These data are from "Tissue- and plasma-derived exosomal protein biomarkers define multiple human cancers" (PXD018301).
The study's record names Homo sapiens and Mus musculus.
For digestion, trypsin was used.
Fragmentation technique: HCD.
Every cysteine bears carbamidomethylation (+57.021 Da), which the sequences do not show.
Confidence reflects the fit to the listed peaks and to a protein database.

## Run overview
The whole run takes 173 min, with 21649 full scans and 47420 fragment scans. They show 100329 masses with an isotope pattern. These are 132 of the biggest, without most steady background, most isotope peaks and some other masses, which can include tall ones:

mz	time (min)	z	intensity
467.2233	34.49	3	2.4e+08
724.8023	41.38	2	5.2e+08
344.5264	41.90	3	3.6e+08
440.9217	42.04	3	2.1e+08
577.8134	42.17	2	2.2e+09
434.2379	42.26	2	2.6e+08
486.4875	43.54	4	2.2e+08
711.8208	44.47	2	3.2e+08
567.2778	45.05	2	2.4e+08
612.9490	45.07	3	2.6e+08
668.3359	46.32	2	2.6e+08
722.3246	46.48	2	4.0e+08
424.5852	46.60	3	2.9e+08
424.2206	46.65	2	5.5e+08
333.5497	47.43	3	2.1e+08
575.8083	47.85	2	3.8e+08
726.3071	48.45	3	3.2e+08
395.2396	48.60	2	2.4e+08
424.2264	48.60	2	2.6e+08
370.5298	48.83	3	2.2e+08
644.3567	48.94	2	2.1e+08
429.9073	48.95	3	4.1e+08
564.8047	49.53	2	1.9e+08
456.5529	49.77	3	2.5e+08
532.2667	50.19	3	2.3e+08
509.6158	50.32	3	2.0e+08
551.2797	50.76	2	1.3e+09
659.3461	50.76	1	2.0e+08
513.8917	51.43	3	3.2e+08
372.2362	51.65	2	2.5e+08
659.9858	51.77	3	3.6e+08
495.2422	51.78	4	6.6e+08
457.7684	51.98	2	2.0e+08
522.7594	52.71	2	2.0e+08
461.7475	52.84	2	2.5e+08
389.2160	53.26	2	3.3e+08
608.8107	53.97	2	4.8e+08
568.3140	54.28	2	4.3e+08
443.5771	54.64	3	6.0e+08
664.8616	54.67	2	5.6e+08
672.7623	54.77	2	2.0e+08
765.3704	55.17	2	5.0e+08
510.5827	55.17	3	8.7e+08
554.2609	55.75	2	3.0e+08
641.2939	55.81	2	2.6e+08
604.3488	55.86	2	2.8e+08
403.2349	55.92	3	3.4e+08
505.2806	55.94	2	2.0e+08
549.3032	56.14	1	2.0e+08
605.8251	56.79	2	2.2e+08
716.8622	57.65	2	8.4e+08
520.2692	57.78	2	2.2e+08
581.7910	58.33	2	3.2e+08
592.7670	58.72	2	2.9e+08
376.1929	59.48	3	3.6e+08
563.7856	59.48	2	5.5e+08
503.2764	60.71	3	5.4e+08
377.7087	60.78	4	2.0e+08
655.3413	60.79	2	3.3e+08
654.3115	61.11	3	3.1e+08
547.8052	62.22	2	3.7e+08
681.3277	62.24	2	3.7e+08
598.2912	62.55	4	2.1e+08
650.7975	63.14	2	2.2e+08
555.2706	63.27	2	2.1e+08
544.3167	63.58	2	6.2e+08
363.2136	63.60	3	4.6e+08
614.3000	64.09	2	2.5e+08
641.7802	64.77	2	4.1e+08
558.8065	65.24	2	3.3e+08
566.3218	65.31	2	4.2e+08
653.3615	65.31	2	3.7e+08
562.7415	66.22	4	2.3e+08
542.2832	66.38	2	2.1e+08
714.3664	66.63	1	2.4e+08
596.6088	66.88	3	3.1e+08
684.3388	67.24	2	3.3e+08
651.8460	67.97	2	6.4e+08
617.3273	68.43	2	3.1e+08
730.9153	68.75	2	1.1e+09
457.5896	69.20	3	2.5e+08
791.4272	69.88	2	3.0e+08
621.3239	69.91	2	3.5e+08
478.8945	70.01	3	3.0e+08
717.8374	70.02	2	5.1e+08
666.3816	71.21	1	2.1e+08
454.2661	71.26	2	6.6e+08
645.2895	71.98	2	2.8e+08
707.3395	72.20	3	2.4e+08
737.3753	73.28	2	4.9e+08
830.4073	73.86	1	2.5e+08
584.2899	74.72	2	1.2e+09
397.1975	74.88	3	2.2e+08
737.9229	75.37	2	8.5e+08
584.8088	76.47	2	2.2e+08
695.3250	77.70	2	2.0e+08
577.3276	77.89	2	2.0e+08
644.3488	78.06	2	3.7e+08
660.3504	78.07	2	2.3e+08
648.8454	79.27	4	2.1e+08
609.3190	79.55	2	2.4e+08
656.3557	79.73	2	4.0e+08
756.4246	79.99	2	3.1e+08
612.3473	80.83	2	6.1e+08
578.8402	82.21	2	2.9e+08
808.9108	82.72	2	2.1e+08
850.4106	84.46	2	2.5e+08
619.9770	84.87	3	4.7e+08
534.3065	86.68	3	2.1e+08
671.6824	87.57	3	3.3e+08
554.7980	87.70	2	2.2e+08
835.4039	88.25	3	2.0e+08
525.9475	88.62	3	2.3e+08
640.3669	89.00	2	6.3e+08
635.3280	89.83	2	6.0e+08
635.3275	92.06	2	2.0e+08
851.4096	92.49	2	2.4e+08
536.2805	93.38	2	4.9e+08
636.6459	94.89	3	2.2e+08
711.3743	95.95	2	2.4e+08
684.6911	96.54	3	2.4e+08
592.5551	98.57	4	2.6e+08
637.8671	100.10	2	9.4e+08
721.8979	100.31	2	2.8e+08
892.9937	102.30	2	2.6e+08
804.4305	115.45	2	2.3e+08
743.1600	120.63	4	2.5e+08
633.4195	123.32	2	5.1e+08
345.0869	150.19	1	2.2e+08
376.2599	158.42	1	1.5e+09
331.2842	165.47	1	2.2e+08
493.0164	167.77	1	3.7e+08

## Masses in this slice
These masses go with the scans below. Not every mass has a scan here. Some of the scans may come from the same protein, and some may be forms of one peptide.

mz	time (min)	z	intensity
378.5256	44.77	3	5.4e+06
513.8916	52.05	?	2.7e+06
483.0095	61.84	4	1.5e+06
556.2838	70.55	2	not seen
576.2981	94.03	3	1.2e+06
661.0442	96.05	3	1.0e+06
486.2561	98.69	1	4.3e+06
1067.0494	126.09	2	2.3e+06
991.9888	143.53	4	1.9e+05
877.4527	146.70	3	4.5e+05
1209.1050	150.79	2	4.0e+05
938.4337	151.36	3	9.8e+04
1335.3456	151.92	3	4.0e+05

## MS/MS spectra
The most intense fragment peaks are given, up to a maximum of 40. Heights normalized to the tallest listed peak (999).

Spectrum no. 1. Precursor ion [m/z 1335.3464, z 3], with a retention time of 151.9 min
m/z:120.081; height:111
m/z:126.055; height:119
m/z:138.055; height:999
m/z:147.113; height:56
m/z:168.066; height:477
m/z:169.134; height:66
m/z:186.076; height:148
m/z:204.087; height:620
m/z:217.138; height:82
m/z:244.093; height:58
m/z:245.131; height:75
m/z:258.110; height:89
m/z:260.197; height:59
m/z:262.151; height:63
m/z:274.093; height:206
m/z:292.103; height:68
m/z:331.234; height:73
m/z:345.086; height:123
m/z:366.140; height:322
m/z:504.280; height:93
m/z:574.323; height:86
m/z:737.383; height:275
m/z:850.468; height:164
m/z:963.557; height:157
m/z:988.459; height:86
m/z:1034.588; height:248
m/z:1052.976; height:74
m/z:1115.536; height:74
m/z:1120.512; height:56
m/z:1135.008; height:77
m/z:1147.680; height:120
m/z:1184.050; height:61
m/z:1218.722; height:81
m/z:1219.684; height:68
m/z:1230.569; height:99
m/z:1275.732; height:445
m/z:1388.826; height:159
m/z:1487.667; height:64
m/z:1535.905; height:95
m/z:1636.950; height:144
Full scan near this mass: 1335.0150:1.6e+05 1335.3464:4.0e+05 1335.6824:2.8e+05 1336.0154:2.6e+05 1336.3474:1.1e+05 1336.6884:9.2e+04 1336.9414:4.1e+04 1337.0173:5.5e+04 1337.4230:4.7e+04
Shortlist:
* LMEDLDRNKDQEVNFQEYVTFLGALALIYNEALK at M+1	99%
From: Protein S100-A6 (S100A6, P06703)
Ions assigned: 120.081 is immonium F, 147.113 is y1, 217.138 is a2, 244.093 is internal-DQ, 245.131 is b2, 258.110 is internal-QE, 260.197 is y2, 331.234 is y3, 504.280 is internal-LIYN, 574.323 is y5, 737.383 is y6, 850.468 is y7, 963.557 is y8, 988.459 is b16(2+), 1034.588 is y9, 1052.976 is b17(2+), 1115.536 is b9, 1147.680 is y10, 1184.050 is b19(2+), 1218.722 is y11, 1230.569 is b10, 1275.732 is y12, 1388.826 is y13, 1487.667 is b12, 1535.905 is y14, 1636.950 is y15

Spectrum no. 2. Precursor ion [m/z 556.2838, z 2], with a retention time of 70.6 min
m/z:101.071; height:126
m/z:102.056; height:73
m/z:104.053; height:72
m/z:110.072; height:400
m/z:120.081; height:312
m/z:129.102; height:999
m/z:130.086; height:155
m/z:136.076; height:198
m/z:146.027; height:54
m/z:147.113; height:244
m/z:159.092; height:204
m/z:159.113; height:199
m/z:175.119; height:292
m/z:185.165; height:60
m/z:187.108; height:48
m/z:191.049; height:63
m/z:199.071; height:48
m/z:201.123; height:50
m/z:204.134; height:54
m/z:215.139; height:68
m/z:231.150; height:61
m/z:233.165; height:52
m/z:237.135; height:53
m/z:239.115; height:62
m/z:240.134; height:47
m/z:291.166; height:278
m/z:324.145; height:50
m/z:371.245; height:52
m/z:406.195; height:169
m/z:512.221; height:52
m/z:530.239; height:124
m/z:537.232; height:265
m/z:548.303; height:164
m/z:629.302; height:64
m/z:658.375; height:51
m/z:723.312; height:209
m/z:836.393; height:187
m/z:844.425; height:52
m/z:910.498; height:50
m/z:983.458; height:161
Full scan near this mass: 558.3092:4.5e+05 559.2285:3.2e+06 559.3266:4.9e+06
Shortlist:
* KFIWMDGSK	99%
From: Macrophage mannose receptor 1 (Mrc1, Q61830, Mus musculus)
Ions assigned: 104.053 is immonium M, 120.081 is immonium F, 129.102 is y1-H2O, 130.086 is y1-NH3, 147.113 is y1, 159.092 is immonium W, 291.166 is y3, 371.245 is b3-H2O, 406.195 is y4, 537.232 is y5, 723.312 is y6, 836.393 is y7, 983.458 is y8

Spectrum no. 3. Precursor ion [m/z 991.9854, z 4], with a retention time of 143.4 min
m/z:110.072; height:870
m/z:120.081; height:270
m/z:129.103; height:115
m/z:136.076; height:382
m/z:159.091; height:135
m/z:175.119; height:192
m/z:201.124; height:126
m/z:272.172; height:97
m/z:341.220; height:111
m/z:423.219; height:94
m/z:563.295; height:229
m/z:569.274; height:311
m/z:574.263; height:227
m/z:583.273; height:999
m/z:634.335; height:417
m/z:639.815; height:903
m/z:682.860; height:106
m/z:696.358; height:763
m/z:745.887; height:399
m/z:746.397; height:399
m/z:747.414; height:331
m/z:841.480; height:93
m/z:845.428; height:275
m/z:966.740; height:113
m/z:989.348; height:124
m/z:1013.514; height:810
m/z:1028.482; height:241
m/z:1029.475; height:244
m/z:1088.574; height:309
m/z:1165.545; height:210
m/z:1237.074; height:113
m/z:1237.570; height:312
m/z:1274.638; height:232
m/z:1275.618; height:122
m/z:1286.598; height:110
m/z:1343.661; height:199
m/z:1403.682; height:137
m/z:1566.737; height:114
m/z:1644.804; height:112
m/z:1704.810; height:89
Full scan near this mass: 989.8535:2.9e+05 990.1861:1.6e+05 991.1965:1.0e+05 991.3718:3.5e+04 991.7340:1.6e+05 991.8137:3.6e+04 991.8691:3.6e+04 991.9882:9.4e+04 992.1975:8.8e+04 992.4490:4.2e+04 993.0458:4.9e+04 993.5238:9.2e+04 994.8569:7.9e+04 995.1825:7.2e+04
Shortlist:
* DIGWRPDSTHLLVFSTESAFHYEADGANVLAGIMSR at M+2	90%
From: Integrin beta-4 (ITGB4, P16144)
Ions assigned: 110.072 is immonium H, 120.081 is immonium F, 136.076 is immonium Y, 159.091 is immonium W, 175.119 is y1, 201.124 is a2, 341.220 is internal-VLAG, 563.295 is y5, 574.263 is b10-H2O(2+), 583.273 is b10(2+), 634.335 is y6, 639.815 is b11(2+), 696.358 is b12(2+), 745.887 is b13(2+), 747.414 is y7, 1028.482 is b9, 1088.574 is y11, 1165.545 is b10, 1237.074 is y23(2+), 1237.570 is y23(2+) iso1, 1274.638 is y13, 1286.598 is y24(2+), 1403.682 is y14, 1566.737 is y15

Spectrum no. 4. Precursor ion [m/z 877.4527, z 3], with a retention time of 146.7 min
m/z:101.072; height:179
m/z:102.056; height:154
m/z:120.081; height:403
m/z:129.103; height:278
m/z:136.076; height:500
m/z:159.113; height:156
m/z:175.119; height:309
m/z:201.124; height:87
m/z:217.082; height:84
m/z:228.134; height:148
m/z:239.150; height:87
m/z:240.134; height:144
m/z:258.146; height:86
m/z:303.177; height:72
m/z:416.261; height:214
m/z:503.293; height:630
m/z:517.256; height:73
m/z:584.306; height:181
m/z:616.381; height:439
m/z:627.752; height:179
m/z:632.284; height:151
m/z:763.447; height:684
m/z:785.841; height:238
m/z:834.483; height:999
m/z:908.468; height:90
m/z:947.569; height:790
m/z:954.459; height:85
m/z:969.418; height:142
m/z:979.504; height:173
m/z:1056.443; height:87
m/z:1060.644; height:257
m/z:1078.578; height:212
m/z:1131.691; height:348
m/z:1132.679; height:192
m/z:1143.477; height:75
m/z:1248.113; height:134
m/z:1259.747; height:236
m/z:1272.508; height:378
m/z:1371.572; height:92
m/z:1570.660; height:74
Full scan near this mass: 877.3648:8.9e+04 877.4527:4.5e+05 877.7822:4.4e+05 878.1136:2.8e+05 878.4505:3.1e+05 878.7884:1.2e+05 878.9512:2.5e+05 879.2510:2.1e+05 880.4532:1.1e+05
Shortlist:
* GRTM[Oxidation]ADSSYASEVQAILAFLSLQR	90%
From: Fermitin family homolog 3 (Fermt3, Q8K1B8, Mus musculus)
Ions assigned: 101.072 is immonium Q, 102.056 is immonium E, 120.081 is immonium F, 136.076 is immonium Y, 175.119 is y1, 201.124 is internal-LS, 217.082 is internal-SE, 228.134 is internal-VQ, 303.177 is y2, 416.261 is y3, 503.293 is y4, 616.381 is y5, 627.752 is b12-H2O(2+), 763.447 is y6, 785.841 is b15(2+), 834.483 is y7, 947.569 is y8, 1056.443 is b10, 1060.644 is y9, 1131.691 is y10, 1143.477 is b11, 1259.747 is y11, 1272.508 is b12, 1371.572 is b13, 1570.660 is b15

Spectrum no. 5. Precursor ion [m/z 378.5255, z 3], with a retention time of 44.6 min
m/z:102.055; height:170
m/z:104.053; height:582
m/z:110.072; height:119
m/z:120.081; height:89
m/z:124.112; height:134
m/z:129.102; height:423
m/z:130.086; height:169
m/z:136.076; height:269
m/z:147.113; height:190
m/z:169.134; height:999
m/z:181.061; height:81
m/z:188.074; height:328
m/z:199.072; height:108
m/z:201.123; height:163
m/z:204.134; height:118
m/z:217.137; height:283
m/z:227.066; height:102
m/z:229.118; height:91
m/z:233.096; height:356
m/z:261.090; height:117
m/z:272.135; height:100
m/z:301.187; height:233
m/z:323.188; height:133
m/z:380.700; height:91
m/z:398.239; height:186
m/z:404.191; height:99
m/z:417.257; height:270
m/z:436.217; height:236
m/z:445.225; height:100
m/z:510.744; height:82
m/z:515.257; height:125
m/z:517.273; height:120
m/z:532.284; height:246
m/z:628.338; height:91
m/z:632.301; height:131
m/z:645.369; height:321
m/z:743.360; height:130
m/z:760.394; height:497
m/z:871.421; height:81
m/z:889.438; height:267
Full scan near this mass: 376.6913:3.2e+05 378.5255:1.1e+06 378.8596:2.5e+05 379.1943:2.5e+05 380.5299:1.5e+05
Shortlist:
* LMEDLDRNK	99%
From: Protein S100-A6 (S100A6, P06703)
Ions assigned: 102.055 is immonium E, 104.053 is immonium M, 129.102 is y1-H2O, 130.086 is y1-NH3, 147.113 is y1, 201.123 is internal-DL-CO, 217.137 is a2, 229.118 is internal-DL, 233.096 is internal-ME-CO, 261.090 is internal-ME, 272.135 is internal-DR, 323.188 is y5(2+), 380.700 is y6(2+), 417.257 is y3, 436.217 is y7-H2O(2+), 445.225 is y7(2+), 510.744 is y8(2+), 515.257 is y4-NH3, 532.284 is y4, 628.338 is y5-NH3, 645.369 is y5, 760.394 is y6, 871.421 is y7-H2O, 889.438 is y7

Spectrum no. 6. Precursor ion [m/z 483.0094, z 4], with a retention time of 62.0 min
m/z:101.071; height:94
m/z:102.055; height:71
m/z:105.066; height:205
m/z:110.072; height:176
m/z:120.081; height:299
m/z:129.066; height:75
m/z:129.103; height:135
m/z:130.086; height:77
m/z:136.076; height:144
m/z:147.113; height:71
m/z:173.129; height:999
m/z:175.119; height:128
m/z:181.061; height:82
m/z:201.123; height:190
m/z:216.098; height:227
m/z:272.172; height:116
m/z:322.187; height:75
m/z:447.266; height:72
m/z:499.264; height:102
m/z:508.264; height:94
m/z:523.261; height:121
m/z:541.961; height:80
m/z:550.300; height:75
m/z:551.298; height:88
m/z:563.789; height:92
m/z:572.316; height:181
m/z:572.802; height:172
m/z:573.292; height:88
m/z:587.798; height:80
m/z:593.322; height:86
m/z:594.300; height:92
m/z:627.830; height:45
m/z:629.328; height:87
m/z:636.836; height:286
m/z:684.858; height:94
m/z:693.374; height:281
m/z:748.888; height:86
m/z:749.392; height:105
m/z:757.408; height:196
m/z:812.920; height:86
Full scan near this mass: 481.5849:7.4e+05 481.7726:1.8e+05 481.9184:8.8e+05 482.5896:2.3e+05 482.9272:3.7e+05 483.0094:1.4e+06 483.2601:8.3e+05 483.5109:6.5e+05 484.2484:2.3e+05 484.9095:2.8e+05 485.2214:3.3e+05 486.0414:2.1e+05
Shortlist:
* SLSQQIENIRSPEGSRK	90%
From: Collagen alpha-1(I) chain (COL1A1, P02452)
Ions assigned: 101.071 is immonium Q, 102.055 is immonium E, 129.103 is y1-H2O, 130.086 is y1-NH3, 147.113 is y1, 173.129 is a2, 201.123 is b2, 216.098 is internal-SQ, 447.266 is y4, 572.316 is y10(2+), 627.830 is y11-H2O(2+), 636.836 is y11(2+), 684.858 is y12-NH3(2+), 693.374 is y12(2+), 748.888 is y13-NH3(2+), 749.392 is y13-NH3(2+) iso1, 757.408 is y13(2+), 812.920 is y14-NH3(2+)

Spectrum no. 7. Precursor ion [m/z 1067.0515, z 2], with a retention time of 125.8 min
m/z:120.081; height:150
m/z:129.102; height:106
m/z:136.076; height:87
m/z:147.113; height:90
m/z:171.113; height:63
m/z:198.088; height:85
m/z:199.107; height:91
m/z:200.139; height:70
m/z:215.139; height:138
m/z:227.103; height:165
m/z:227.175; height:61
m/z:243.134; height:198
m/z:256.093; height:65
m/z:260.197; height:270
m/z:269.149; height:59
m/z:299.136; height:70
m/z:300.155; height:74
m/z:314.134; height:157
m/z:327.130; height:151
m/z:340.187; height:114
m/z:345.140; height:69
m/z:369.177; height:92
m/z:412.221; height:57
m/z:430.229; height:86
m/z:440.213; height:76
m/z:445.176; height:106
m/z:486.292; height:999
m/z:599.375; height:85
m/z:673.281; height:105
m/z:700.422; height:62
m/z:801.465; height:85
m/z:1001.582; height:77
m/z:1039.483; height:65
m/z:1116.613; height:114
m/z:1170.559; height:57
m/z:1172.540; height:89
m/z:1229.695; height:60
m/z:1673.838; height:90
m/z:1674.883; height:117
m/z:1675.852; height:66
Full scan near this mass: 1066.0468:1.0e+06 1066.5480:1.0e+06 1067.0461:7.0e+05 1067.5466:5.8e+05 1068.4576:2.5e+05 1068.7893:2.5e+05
Shortlist:
* LKGSAPSDM[Oxidation]LDSLTTIPELK at M+1	85%
* other	15%
From: Fermitin family homolog 3 (Fermt3, Q8K1B8, Mus musculus)
Ions assigned: 129.102 is y1-H2O, 147.113 is y1, 260.197 is y2, 340.187 is internal-IPE, 486.292 is y4, 599.375 is y5, 700.422 is y6, 801.465 is y7, 1001.582 is y9, 1116.613 is y10, 1229.695 is y11, 1675.852 is y15

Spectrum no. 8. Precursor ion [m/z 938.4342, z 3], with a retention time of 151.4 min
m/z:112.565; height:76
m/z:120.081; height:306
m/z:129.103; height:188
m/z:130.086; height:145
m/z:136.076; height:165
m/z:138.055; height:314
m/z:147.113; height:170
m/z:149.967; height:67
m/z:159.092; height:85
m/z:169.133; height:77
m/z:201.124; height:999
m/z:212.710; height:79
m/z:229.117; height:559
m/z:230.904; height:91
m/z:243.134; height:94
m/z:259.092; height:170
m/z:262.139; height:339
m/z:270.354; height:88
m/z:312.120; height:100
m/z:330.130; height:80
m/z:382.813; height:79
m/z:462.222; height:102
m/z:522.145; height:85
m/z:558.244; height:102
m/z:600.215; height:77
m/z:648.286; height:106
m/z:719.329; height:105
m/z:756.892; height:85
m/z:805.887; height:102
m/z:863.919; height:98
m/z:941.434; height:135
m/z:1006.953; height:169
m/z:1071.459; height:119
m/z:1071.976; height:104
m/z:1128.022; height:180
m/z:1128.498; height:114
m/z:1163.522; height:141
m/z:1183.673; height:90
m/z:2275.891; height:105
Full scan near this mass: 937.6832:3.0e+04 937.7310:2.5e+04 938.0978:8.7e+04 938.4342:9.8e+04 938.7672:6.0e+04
Shortlist:
* DLEEALEMGVDWSLREGYAWAEDK at M+1	90%
From: RNA-splicing ligase RtcB homolog (RTCB, Q9Y3I0)
Ions assigned: 129.103 is y1-H2O, 130.086 is y1-NH3, 136.076 is immonium Y, 147.113 is y1, 159.092 is immonium W, 201.124 is a2, 229.117 is b2, 243.134 is internal-LE, 259.092 is internal-EE, 262.139 is y2, 312.120 is internal-EEA-H2O, 330.130 is internal-EEA, 462.222 is y4, 558.244 is b5, 719.329 is y6, 805.887 is y13(2+), 863.919 is b15-H2O(2+), 941.434 is y16(2+), 1006.953 is y17(2+), 1128.022 is y19(2+), 1163.522 is y20(2+)

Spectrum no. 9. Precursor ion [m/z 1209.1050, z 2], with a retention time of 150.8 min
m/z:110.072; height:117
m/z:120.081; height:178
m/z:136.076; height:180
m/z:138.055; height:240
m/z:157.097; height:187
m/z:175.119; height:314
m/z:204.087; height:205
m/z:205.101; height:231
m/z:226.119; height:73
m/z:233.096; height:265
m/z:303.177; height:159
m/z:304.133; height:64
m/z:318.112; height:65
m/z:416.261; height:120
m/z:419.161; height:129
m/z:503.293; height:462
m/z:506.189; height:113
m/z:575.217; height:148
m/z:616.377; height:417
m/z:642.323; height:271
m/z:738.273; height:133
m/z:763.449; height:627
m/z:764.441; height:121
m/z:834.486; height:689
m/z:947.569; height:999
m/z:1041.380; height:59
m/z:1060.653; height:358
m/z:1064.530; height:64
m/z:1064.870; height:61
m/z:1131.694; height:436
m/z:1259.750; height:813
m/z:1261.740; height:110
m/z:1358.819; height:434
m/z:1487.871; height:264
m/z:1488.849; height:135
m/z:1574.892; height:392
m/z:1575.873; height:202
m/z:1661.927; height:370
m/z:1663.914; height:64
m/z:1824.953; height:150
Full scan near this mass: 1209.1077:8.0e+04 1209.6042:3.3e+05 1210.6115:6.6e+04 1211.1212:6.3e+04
Against scan 4, this peptide measures about 213.14 Da lighter. Recurring here: scan 4's y4, y5, y6, y7, y8, y9, y10 and y11.
Shortlist:
* TM[Oxidation]ADSSYASEVQAILAFLSLQR	99%
From: Fermitin family homolog 3 (Fermt3, Q8K1B8, Mus musculus)
Ions assigned: 120.081 is immonium F, 136.076 is immonium Y, 175.119 is y1, 303.177 is y2, 416.261 is y3, 503.293 is y4, 616.377 is y5, 763.449 is y6, 834.486 is y7, 947.569 is y8, 1041.380 is b10-H2O, 1060.653 is y9, 1131.694 is y10, 1259.750 is y11, 1358.819 is y12, 1487.871 is y13, 1574.892 is y14

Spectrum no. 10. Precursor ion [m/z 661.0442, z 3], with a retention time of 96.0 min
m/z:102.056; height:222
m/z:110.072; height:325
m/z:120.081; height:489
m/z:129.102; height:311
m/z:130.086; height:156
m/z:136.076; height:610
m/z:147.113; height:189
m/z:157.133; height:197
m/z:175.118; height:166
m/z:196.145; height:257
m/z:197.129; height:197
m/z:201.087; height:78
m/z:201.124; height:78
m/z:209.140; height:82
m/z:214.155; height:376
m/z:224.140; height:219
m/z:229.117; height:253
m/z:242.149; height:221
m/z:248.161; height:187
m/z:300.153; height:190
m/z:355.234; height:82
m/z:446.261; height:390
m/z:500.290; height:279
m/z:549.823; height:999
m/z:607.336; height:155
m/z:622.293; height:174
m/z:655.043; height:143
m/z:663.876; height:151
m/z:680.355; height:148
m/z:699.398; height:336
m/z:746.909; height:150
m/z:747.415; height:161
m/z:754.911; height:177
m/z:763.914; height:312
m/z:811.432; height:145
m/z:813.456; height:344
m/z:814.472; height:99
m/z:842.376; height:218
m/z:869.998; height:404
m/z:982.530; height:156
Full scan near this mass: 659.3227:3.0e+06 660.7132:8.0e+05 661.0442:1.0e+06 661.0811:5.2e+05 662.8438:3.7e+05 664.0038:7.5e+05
Shortlist:
* QLLVEAIDVPAGTATLGRR at M+1	99%
From: Integrin beta-4 (ITGB4, P16144)
Ions assigned: 102.056 is immonium E, 175.118 is y1, 197.129 is internal-VP, 201.087 is internal-EA, 201.124 is internal-VE-CO, 214.155 is a2, 224.140 is b2-H2O, 229.117 is internal-VE, 242.149 is b2, 300.153 is internal-VEA, 355.234 is b3, 500.290 is y10(2+), 549.823 is y11(2+), 607.336 is y12(2+), 655.043 is prec-NH3(3+), 663.876 is y13(2+), 699.398 is y14(2+), 754.911 is y15-H2O(2+), 763.914 is y15(2+), 813.456 is y16(2+), 869.998 is y17(2+), 982.530 is y10-NH3

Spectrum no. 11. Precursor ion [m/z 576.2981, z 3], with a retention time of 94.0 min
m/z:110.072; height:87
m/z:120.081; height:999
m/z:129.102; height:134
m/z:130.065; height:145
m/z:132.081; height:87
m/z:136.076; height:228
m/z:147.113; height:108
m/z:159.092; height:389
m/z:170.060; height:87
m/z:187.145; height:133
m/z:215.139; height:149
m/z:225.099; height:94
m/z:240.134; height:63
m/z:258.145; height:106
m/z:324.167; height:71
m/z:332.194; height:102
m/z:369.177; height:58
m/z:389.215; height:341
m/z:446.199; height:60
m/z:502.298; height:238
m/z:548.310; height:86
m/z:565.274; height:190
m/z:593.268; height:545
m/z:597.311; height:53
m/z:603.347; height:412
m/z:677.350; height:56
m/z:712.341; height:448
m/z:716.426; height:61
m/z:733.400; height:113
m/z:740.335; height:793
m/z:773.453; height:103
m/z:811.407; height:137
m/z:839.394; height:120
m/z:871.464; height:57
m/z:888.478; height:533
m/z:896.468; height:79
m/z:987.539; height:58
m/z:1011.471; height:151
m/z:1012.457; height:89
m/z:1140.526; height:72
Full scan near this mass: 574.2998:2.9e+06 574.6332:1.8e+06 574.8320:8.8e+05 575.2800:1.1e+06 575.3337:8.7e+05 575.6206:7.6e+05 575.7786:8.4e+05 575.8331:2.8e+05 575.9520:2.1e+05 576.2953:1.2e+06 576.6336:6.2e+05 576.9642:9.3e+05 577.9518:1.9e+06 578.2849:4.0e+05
Shortlist:
* DRSSFFVN[Deamidated]GLTLGGQK	99%
From: Profilin-1 (Pfn1, P62962, Mus musculus)
Ions assigned: 120.081 is immonium F, 129.102 is y1-H2O, 147.113 is y1, 187.145 is internal-LT-CO, 215.139 is internal-LT, 258.145 is y2-NH3, 332.194 is y3, 389.215 is y4, 446.199 is b4, 502.298 is y5, 565.274 is a5, 593.268 is b5, 603.347 is y6, 712.341 is a6, 716.426 is y7, 740.335 is b6, 773.453 is y8, 888.478 is y9, 987.539 is y10

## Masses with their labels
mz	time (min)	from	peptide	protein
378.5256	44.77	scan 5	LMEDLDRNK	S100A6
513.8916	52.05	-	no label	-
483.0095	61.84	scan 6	SLSQQIENIRSPEGSRK	COL1A1
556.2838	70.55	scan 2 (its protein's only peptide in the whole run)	KFIWMDGSK	Mrc1 (rests on one peptide)
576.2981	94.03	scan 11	DRSSFFVN[Deamidated]GLTLGGQK	Pfn1
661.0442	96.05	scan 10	QLLVEAIDVPAGTATLGRR at M+1	ITGB4
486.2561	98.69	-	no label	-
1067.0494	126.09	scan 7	LKGSAPSDM[Oxidation]LDSLTTIPELK at M+1	Fermt3
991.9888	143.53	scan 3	DIGWRPDSTHLLVFSTESAFHYEADGANVLAGIMSR at M+2	ITGB4
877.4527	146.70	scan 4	GRTM[Oxidation]ADSSYASEVQAILAFLSLQR	Fermt3
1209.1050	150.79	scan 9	TM[Oxidation]ADSSYASEVQAILAFLSLQR	Fermt3
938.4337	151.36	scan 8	DLEEALEMGVDWSLREGYAWAEDK at M+1	RTCB
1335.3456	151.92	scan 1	LMEDLDRNKDQEVNFQEYVTFLGALALIYNEALK at M+1	S100A6

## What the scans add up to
- Scans 1 and 5: 2 peptides of Protein S100-A6 (S100A6, P06703). These scans cover residues 56-89 of its 90 residues.
- Scans 3 and 10: 2 peptides of Integrin beta-4 (ITGB4, P16144). These scans cover residues 248-283 and 959-977 of its 1822 residues.
- Scans 4, 7 and 9: 3 peptides of Fermitin family homolog 3 (Fermt3, Q8K1B8, Mus musculus). These scans cover residues 334-353 and 454-477 of its 665 residues.